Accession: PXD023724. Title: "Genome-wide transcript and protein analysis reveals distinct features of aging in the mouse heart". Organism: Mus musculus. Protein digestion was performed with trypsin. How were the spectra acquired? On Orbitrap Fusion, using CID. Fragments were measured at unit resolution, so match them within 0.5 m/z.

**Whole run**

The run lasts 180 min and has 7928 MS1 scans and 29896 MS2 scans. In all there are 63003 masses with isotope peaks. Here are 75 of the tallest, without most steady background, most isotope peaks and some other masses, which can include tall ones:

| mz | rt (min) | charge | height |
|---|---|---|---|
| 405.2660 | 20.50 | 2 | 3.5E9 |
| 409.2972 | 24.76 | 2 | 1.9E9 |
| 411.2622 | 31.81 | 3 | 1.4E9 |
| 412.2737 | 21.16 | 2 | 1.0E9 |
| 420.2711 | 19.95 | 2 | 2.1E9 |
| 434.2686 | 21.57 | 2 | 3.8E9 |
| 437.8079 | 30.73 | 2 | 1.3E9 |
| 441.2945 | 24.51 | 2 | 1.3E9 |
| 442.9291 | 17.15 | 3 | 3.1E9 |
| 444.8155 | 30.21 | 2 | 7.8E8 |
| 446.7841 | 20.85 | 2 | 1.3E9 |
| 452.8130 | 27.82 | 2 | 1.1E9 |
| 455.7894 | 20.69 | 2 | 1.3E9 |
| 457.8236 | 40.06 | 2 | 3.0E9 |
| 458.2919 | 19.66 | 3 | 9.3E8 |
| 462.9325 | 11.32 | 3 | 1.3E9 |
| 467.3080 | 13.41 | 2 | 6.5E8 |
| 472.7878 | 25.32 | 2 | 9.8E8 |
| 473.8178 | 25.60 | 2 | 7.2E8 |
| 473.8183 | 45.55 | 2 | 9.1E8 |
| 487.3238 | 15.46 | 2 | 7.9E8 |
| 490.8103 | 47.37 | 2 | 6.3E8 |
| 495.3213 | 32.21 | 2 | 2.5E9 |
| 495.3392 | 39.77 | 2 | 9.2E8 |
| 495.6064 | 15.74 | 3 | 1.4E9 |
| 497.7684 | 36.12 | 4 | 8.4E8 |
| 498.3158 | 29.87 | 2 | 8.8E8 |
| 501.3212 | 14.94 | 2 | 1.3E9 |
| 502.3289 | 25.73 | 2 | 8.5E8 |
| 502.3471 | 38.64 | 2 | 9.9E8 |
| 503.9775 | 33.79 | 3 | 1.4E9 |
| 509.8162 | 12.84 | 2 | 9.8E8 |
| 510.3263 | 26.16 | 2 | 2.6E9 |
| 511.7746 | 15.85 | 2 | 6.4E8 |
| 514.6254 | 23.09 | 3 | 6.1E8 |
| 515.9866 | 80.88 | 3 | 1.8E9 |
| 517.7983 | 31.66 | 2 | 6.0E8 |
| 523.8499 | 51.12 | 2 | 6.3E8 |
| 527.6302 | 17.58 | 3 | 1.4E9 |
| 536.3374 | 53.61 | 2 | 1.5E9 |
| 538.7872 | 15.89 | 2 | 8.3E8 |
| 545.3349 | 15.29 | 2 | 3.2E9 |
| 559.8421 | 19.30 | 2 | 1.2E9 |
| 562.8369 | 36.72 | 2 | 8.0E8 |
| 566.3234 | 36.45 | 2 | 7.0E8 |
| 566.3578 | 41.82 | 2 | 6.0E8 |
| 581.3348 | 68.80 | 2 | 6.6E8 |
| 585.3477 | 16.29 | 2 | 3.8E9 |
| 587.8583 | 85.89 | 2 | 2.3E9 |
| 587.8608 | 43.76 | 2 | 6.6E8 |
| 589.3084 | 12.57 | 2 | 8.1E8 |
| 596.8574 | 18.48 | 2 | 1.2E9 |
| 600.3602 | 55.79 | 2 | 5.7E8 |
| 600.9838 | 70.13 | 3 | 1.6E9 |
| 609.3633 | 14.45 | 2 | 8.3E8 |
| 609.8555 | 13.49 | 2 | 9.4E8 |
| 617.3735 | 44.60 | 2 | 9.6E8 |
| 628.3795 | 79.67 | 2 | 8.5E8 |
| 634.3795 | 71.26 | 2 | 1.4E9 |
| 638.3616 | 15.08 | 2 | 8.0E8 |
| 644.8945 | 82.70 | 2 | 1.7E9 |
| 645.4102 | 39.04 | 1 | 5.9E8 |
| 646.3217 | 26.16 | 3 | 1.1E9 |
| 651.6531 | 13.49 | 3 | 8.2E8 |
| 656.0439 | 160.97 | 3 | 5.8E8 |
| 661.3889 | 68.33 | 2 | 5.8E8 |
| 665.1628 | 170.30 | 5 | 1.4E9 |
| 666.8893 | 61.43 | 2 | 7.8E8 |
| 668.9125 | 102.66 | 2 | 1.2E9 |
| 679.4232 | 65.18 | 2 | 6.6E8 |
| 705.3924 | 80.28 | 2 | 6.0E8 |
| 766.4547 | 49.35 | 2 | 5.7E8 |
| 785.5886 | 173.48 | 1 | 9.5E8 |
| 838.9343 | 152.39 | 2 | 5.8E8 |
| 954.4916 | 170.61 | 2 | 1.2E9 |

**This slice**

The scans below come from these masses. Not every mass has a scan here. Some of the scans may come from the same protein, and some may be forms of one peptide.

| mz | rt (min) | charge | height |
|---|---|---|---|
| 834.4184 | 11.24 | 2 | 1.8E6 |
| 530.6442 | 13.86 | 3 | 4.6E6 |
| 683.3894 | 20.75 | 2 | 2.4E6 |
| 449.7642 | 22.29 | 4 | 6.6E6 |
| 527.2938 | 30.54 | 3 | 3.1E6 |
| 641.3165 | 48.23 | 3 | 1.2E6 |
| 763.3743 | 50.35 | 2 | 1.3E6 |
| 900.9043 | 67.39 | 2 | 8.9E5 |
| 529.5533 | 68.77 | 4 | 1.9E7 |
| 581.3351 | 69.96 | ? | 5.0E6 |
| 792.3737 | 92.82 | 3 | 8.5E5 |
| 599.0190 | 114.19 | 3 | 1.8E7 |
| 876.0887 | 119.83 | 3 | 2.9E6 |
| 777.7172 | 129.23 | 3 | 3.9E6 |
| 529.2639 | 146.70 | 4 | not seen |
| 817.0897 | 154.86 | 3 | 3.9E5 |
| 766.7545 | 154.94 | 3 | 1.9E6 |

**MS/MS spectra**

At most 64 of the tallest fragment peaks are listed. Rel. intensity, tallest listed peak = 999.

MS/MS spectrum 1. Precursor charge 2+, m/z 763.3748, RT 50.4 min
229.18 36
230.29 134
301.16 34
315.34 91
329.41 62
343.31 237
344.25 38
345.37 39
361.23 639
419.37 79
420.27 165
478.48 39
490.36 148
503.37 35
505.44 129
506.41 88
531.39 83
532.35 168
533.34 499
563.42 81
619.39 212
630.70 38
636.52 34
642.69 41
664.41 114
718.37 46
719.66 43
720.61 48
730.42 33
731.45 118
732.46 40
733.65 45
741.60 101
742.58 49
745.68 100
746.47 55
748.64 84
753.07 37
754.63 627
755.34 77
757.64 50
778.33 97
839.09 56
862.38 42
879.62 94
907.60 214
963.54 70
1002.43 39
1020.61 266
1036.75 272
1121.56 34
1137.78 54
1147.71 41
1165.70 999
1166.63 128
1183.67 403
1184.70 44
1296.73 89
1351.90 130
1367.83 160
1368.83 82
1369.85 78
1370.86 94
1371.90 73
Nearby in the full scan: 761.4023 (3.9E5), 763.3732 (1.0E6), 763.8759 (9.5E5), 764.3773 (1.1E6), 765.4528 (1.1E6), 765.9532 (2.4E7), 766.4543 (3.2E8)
Peak annotations: 361.23 = y2; 490.36 = y3; 619.39 = y4; 748.64 = y5; 862.38 = y6; 963.54 = y7; 1020.61 = y8; 1183.67 = y9; 563.42 = b3; 664.41 = b4; 778.33 = b5; 907.60 = b6; 1036.75 = b7; 1165.70 = b8; 1351.90 = b9; 730.42 = y5-H2O; 731.45 = y5-NH3; 1002.43 = y8-H2O; 1147.71 = b8-H2O; 315.34 = a1; 478.48 = a2; 636.52 = a4; 879.62 = a6; 1137.78 = a8; 343.31 = b1 or y2-H2O; 754.63 = precursor-H2O^2; 732.46 = y5-NH3 iso1; 1166.63 = b8 iso1; 1184.70 = y9 iso1
Rank 1: (tmt)-LYGTNEEEWR (confidence 99%)
From: Procathepsin L (Ctsl, P06797)

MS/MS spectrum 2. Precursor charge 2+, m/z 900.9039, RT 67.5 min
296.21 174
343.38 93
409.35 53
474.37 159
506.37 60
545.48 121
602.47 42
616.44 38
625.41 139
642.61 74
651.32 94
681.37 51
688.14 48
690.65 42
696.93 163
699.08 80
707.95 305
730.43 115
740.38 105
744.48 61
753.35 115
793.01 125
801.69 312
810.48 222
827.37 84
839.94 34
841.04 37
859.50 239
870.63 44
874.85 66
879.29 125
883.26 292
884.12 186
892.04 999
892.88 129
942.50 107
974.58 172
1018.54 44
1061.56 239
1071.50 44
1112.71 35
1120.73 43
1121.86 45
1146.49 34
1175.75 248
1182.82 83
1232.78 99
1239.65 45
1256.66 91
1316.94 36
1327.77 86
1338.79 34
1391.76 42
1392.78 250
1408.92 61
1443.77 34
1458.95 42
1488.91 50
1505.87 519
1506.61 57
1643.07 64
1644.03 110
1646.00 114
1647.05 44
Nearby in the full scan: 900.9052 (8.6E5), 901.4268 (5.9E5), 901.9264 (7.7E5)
Peak annotations: 296.21 = y2; 409.35 = y3; 740.38 = y6; 827.37 = y7; 942.50 = y8; 1071.50 = y9; 1256.66 = y11; 1327.77 = y12; 343.38 = b1; 474.37 = b2; 545.48 = b3; 602.47 = b4; 730.43 = b5; 859.50 = b6; 974.58 = b7; 1061.56 = b8; 1175.75 = b9; 1232.78 = b10; 1392.78 = b11; 1505.87 = b12; 810.48 = y7-NH3; 1239.65 = y11-NH3; 1488.91 = b12-NH3; 892.04 = precursor-H2O^2
Rank 1: (tmt)-LMAGQEDSNGC(cam)INY (confidence 99%)
From: Myosin light chain 3 (Myl3, P09542)

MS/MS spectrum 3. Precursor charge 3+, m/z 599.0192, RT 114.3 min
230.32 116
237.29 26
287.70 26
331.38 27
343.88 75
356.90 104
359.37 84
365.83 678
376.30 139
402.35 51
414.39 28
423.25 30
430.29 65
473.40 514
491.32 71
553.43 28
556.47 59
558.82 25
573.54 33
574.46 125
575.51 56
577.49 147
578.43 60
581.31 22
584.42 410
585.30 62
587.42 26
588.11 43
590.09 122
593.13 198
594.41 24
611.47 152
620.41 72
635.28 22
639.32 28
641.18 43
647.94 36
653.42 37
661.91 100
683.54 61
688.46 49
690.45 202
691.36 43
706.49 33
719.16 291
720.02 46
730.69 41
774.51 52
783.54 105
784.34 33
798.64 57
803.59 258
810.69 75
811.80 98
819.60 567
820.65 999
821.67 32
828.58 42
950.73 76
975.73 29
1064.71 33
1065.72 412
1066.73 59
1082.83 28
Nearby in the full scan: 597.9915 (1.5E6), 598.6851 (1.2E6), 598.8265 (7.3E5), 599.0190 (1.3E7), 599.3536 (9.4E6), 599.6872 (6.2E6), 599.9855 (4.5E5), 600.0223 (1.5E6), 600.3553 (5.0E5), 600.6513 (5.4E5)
Peak annotations: 376.30 = y1; 473.40 = y2; 574.46 = y3; 730.69 = y4; 365.83 = y4^2; 553.43 = y7^2; 683.54 = y9^2; 719.16 = y10^2; 430.29 = b2; 577.49 = b3; 690.45 = b4; 803.59 = b5; 950.73 = b6; 1065.72 = b7; 611.47 = b8^2; 661.91 = b9^2; 556.47 = y3-H2O; 331.38 = a1; 359.37 = b1 or y1-NH3; 593.13 = precursor-H2O^3; 575.51 = y3 iso1; 578.43 = b3 iso1; 691.36 = b4 iso1; 1066.73 = b7 iso1
Rank 1: (tmt)-EAFLLFDRTPK(tmt) (confidence 99%)
From: Myosin light chain 3 (Myl3, P09542)

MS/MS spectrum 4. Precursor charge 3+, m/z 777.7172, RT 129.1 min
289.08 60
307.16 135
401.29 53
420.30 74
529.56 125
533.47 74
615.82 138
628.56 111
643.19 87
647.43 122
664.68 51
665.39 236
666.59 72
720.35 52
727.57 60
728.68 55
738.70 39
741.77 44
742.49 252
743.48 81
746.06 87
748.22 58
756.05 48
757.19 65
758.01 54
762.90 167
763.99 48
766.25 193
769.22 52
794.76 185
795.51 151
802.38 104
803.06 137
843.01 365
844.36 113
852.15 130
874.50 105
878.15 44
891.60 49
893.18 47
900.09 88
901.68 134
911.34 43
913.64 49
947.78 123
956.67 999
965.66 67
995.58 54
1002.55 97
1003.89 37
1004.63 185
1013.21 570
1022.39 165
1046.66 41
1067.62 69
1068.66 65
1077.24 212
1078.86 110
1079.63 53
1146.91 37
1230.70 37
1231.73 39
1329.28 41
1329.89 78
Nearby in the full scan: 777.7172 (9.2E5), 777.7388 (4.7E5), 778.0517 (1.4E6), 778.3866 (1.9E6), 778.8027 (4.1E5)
Peak annotations: 307.16 = y2; 420.30 = y3; 533.47 = y4; 647.43 = y5; 874.50 = y7; 1002.55 = y8; 1067.62 = b8; 1230.70 = b9; 615.82 = b9^2; 1329.89 = b10; 665.39 = b10^2; 843.01 = b13^2; 900.09 = b14^2; 956.67 = b15^2; 1013.21 = b16^2; 1077.24 = b17^2; 289.08 = y2-H2O; 742.49 = y6-H2O; 947.78 = b15-H2O^2; 743.48 = y6-H2O iso1
Rank 1: (tmt)-VSNTYGTDYVQNLNLLQC(cam) (confidence 90%)
From: NADH-ubiquinone oxidoreductase chain 4L (Mtnd4l, P03903)

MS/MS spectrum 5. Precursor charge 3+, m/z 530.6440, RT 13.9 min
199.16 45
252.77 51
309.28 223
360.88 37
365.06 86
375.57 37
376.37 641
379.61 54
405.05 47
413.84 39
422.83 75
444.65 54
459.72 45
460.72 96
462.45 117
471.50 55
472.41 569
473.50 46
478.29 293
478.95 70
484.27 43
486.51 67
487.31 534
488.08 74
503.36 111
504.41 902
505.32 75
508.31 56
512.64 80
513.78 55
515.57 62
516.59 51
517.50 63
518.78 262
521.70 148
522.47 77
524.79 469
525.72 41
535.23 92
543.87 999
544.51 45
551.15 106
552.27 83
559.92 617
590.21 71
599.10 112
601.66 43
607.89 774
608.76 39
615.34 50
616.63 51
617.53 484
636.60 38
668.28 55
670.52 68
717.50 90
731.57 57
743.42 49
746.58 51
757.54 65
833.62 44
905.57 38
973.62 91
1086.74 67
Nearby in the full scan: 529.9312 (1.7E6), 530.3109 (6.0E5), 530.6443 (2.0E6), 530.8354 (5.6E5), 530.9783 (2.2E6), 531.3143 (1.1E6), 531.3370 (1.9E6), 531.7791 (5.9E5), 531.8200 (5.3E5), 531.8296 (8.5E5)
Peak annotations: 376.37 = y1; 504.41 = y2; 252.77 = y2^2; 617.53 = y3; 309.28 = y3^2; 746.58 = y4; 833.62 = y5; 460.72 = y6^2; 559.92 = y8^2; 472.41 = b2; 670.52 = b4; 757.54 = b5; 422.83 = b6^2; 973.62 = b7; 487.31 = b7^2; 1086.74 = b8; 543.87 = b8^2; 607.89 = b9^2; 551.15 = y8-H2O^2; 478.29 = b7-H2O^2; 599.10 = b9-H2O^2; 535.23 = b8-H2O^2 or b8-NH3^2; 524.79 = precursor-H2O^3; 473.50 = b2 iso1; 505.32 = y2 iso1
Rank 1: NK(tmt)PTSSELQK(tmt) (confidence 99%)
From: Peptidyl-glycine alpha-amidating monooxygenase (Pam, P97467)

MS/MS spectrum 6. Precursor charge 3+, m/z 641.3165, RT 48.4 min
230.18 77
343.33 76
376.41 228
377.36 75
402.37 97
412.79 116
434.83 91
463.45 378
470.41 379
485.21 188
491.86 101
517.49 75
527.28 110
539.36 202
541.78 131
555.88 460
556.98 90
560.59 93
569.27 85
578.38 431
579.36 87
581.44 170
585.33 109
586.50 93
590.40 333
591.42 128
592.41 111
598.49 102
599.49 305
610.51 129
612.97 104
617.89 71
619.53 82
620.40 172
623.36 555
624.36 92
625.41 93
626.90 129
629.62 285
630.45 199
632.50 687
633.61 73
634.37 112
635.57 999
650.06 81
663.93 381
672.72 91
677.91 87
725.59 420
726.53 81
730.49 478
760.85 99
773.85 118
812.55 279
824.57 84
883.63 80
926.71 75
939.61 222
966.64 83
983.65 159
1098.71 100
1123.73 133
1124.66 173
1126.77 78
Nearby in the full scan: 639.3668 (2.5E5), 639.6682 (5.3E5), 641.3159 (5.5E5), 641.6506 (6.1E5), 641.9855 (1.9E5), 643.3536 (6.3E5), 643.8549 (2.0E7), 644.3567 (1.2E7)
Peak annotations: 376.41 = y1; 463.45 = y2; 578.38 = y3; 725.59 = y4; 812.55 = y5; 926.71 = y6; 983.65 = y7; 1098.71 = y8; 760.85 = y11^2; 402.37 = b2; 539.36 = b3; 824.57 = b5; 412.79 = b5^2; 939.61 = b6; 470.41 = b6^2; 555.88 = b8^2; 599.49 = b9^2; 730.49 = b11^2; 773.85 = b12^2; 966.64 = y7-NH3; 620.40 = b4-H2O; 590.40 = b9-H2O^2; 663.93 = b10-H2O^2; 610.51 = a4; 635.57 = precursor-H2O^3; 377.36 = y1 iso1; 579.36 = y3 iso1; 726.53 = y4 iso1
Rank 1: (tmt)-GDHVWDGNSFDSK(tmt) (confidence 99%)
From: Peptidyl-glycine alpha-amidating monooxygenase (Pam, P97467)

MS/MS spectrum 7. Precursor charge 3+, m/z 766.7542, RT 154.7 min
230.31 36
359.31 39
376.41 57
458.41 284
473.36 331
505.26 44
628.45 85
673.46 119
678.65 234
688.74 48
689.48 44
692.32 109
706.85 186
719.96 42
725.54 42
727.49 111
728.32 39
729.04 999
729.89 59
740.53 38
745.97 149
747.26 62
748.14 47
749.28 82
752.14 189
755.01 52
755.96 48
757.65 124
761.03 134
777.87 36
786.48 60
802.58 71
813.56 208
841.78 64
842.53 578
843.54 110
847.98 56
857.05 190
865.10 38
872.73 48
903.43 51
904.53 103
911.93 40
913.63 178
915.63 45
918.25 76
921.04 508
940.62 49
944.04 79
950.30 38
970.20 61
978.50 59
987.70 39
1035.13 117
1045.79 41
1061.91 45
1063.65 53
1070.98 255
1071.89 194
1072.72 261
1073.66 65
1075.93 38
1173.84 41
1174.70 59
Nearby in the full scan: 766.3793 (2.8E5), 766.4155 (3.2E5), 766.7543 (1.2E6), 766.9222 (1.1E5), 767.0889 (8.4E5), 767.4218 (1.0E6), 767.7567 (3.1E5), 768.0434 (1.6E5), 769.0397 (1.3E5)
Peak annotations: -
Rank 1: unidentified

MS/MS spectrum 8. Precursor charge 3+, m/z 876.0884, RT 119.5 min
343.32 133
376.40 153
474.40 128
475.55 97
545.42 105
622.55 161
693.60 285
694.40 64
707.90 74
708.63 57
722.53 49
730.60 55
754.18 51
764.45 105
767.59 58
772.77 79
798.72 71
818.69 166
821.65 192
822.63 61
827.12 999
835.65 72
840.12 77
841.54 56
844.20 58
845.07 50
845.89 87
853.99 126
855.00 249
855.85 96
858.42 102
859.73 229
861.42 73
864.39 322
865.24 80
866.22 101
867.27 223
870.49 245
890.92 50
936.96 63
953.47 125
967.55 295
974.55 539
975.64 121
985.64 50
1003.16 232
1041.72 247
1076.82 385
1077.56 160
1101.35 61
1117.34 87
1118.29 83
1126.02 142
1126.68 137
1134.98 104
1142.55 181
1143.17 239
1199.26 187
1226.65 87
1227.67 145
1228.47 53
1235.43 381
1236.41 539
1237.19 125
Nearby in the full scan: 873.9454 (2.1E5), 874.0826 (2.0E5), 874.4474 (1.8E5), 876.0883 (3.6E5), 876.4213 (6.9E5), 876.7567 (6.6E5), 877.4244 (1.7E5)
Peak annotations: -
Rank 1: not identified

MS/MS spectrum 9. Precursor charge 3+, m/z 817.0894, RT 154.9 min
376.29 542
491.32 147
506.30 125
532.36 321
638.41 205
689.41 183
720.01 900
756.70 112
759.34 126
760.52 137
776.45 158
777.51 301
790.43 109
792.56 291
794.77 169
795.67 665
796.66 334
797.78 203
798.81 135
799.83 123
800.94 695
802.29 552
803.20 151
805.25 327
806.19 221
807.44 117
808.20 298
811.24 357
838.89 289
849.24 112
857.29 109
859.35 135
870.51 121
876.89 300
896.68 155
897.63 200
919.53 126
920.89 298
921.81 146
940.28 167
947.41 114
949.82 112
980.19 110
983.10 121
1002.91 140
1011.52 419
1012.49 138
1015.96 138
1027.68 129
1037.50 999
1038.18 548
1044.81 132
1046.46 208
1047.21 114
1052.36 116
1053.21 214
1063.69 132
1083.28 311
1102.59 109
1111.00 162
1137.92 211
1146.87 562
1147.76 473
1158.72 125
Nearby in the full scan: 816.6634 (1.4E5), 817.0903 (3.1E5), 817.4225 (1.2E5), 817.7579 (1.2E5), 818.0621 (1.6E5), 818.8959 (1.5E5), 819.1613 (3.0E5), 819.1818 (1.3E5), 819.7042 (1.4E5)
Peak annotations: 376.29 = y1; 491.32 = y2; 638.41 = y3; 1063.69 = y7; 532.36 = y7^2; 720.01 = y10^2; 777.51 = y11^2; 1002.91 = y15^2; 1053.21 = y16^2; 1011.52 = b7; 857.29 = b13^2; 980.19 = b15^2; 1037.50 = b16^2; 897.63 = b14-H2O^2; 811.24 = precursor-H2O^3; 1012.49 = b7 iso1
Rank 1: (tmt)-DTGTYEDFVEGLRVFDK(tmt) (confidence 99%)
From: Myosin light chain 3 (Myl3, P09542)

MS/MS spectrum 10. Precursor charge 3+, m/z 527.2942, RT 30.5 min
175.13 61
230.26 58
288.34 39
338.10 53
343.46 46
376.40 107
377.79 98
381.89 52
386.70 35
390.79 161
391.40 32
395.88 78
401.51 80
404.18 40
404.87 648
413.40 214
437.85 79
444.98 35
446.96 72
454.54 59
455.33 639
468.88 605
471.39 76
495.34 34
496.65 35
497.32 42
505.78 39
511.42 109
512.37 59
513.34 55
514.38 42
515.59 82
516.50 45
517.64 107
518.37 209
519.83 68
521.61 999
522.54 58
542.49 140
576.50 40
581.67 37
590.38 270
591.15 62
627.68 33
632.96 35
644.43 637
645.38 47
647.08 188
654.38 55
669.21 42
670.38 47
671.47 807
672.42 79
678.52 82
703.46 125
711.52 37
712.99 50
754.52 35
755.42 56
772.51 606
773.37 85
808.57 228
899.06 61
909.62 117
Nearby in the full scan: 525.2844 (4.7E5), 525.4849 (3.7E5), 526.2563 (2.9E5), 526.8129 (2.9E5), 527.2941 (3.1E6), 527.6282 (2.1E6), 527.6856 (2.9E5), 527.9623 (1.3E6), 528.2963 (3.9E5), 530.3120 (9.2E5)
Peak annotations: 175.13 = y1; 288.34 = y2; 401.51 = y3; 644.43 = y5; 772.51 = y6; 909.62 = y7; 455.33 = y7^2; 519.83 = y8^2; 413.40 = y10^3; 343.46 = b1; 471.39 = b2; 542.49 = b3; 671.47 = b4; 808.57 = b5; 404.87 = b5^2; 468.88 = b6^2; 590.38 = b8^2; 647.08 = b9^2; 703.46 = b10^2; 754.52 = y6-H2O; 377.79 = y6-H2O^2; 517.64 = b7-H2O^2; 521.61 = precursor-H2O^3; 645.38 = y5 iso1; 672.42 = b4 iso1; 773.37 = y6 iso1
Rank 1: (tmt)-LQAEHQDQLLR (confidence 99%)
From: Microtubule-associated tumor suppressor candidate 2 homolog (Mtus2, Q3UHD3)

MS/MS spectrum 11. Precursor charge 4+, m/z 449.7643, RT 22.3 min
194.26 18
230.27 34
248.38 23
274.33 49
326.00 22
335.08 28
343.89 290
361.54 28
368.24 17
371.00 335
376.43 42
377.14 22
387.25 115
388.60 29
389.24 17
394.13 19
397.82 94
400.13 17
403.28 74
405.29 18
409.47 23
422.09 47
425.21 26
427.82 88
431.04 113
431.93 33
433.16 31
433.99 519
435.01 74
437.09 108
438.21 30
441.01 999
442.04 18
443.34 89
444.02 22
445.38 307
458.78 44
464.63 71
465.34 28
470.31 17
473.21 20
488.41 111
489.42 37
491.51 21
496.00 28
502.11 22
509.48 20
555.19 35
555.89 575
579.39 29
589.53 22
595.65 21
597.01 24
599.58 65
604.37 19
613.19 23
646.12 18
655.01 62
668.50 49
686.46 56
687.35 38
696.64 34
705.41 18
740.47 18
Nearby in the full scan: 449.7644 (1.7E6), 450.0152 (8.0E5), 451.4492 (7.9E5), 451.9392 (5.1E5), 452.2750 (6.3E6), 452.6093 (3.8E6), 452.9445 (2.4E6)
Peak annotations: -
Rank 1: none found

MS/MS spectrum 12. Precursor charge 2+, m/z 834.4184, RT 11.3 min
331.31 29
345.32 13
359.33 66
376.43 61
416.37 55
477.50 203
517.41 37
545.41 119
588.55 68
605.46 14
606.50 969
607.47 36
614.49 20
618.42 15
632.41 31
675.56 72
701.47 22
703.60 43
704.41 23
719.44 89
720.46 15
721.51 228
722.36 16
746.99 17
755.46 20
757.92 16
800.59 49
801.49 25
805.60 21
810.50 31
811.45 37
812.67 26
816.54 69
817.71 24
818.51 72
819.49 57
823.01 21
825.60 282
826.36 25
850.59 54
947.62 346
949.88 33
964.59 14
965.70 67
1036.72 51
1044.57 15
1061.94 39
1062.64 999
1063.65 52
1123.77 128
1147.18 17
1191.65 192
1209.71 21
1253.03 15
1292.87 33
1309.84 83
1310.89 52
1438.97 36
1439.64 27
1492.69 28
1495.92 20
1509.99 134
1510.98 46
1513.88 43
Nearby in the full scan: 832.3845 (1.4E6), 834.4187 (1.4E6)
Peak annotations: 376.43 = y1; 477.50 = y2; 606.50 = y3; 721.51 = y4; 850.59 = y5; 1036.72 = y7; 1123.77 = y8; 1309.84 = y10; 359.33 = b1; 416.37 = b2; 545.41 = b3; 632.41 = b4; 719.44 = b5; 818.51 = b6; 947.62 = b7; 1062.64 = b8; 1191.65 = b9; 588.55 = y3-H2O; 703.60 = y4-H2O; 614.49 = b4-H2O; 701.47 = b5-H2O; 800.59 = b6-H2O; 1044.57 = b8-H2O; 331.31 = a1; 517.41 = a3; 825.60 = precursor-H2O^2; 607.47 = y3 iso1; 720.46 = b5 iso1; 722.36 = y4 iso1; 801.49 = b6-H2O iso1; 1063.65 = b8 iso1; 1310.89 = y10 iso1
Rank 1: (tmt)-EGESSVEN(deam)ETK(tmt) (confidence 99%)
From: Caveolae-associated protein 2 (Cavin2, Q63918)

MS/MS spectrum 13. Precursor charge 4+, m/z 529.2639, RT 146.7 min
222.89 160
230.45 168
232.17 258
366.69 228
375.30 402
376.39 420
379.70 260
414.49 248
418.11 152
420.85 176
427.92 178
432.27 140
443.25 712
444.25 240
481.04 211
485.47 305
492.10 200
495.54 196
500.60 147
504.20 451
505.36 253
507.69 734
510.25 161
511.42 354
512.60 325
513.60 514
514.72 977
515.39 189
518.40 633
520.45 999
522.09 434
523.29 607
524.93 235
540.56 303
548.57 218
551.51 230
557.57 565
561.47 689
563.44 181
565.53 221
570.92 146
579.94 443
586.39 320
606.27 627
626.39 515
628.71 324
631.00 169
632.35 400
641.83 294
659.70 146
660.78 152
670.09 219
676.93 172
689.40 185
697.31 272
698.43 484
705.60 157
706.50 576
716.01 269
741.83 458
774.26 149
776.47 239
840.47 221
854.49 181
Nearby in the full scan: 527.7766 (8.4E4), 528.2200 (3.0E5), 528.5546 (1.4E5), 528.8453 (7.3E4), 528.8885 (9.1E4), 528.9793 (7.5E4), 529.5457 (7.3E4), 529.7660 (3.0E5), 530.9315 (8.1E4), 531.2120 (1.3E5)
Peak annotations: 232.17 = y2; 222.89 = y4^2; 557.57 = y5; 854.49 = y8; 427.92 = y8^2; 504.20 = y9^2; 626.39 = y11^2; 670.09 = y12^2; 698.43 = y13^2; 741.83 = y14^2; 414.49 = b2; 561.47 = b3; 632.35 = b4; 776.47 = b6; 631.00 = b10^2; 524.93 = precursor-H2O^4
Rank 1: (tmt)-AIFASGSPFDPVTLPDGR and a calcium ion in place of two protons (+37.947 Da), position not fixed by the fragments (confidence 90%)
From: NADP-dependent malic enzyme (Me1, P06801)

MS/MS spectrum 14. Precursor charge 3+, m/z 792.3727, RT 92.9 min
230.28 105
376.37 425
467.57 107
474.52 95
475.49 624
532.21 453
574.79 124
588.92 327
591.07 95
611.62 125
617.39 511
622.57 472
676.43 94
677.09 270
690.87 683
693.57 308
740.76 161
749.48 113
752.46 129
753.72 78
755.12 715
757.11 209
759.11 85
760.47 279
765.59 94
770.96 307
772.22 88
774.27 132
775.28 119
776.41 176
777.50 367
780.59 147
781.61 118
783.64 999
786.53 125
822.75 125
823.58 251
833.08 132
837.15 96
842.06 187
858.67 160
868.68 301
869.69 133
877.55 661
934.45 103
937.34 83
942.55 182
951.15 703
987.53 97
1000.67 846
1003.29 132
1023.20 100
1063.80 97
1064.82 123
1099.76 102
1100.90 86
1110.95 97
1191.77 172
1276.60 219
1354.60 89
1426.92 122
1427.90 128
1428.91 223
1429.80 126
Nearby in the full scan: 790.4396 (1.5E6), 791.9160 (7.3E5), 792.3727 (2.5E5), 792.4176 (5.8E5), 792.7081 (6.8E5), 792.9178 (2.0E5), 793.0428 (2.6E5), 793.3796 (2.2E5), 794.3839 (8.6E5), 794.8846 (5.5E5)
Peak annotations: 376.37 = y1; 475.49 = y2; 622.57 = y3; 693.57 = y4; 1099.76 = y7; 1276.60 = b12; 777.50 = b14^2; 842.06 = b15^2; 877.55 = b16^2; 951.15 = b17^2; 1000.67 = b18^2; 833.08 = b15-H2O^2; 868.68 = b16-H2O^2; 786.53 = precursor-H2O^3; 1100.90 = y7 iso1
Rank 1: LMAGQEDSNGC(cam)INYEAFVK(tmt) (confidence 90%)
From: Myosin light chain 3 (Myl3, P09542)

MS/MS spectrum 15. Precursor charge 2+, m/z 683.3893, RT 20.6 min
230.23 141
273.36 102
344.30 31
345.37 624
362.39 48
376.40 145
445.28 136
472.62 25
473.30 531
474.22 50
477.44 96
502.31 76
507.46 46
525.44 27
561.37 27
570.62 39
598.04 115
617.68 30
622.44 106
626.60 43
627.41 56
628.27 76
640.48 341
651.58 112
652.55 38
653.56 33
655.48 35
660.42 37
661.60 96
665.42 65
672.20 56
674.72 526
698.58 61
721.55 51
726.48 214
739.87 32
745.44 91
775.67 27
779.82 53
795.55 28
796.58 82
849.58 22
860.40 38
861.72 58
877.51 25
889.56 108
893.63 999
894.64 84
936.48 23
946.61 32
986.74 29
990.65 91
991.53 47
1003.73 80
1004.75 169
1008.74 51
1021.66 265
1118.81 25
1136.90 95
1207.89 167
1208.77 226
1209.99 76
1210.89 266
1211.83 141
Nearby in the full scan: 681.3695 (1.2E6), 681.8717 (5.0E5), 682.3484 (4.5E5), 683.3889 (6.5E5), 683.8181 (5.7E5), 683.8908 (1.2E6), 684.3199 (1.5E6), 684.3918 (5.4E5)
Peak annotations: 376.40 = y1; 477.44 = y2; 640.48 = y3; 796.58 = y5; 893.63 = y6; 1021.66 = y7; 345.37 = b1; 473.30 = b2; 627.41 = b4; 726.48 = b5; 889.56 = b6; 990.65 = b7; 622.44 = y3-H2O; 721.55 = y4-H2O; 1003.73 = y7-H2O; 445.28 = a2; 698.58 = a5; 674.72 = precursor-H2O^2; 474.22 = b2 iso1; 894.64 = y6 iso1; 991.53 = b7 iso1
Rank 1: (tmt)-DQPGVYTK(tmt) (confidence 99%)
From: Plasma kallikrein (Klkb1, P26262)

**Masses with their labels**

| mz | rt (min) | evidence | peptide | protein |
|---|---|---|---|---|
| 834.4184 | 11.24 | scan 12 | (tmt)-EGESSVEN(deam)ETK(tmt) | Cavin2 |
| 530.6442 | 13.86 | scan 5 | NK(tmt)PTSSELQK(tmt) | Pam |
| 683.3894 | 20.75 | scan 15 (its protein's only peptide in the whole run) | (tmt)-DQPGVYTK(tmt) | Klkb1 (rests on one peptide) |
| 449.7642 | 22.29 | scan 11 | unknown | - |
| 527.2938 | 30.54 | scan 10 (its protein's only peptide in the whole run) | (tmt)-LQAEHQDQLLR | Mtus2 (rests on one peptide) |
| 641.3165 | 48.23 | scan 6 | (tmt)-GDHVWDGNSFDSK(tmt) | Pam |
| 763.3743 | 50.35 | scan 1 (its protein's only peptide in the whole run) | (tmt)-LYGTNEEEWR | Ctsl (rests on one peptide) |
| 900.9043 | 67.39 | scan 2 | (tmt)-LMAGQEDSNGC(cam)INY | Myl3 |
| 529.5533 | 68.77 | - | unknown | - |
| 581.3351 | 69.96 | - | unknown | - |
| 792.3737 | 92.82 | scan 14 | LMAGQEDSNGC(cam)INYEAFVK(tmt) | Myl3 |
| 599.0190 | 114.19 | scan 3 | (tmt)-EAFLLFDRTPK(tmt) | Myl3 |
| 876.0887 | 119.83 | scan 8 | unknown | - |
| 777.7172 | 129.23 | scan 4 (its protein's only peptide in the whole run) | (tmt)-VSNTYGTDYVQNLNLLQC(cam) | Mtnd4l (rests on one peptide) |
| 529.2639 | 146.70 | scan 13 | (tmt)-AIFASGSPFDPVTLPDGR with a calcium ion in place of two protons (+37.947 Da); the site is not settled | Me1 |
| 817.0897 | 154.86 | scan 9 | (tmt)-DTGTYEDFVEGLRVFDK(tmt) | Myl3 |
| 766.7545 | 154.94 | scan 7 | unknown | - |

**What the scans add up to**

- Scans 2, 3, 9 and 14: 4 peptides of Myosin light chain 3 (Myl3, P09542). These scans cover residues 65-75, 135-151 and 181-199 of its 204 residues.
- Scans 5 and 6: 2 peptides of Peptidyl-glycine alpha-amidating monooxygenase (Pam, P97467). These scans cover residues 534-546 and 846-855 of its 979 residues.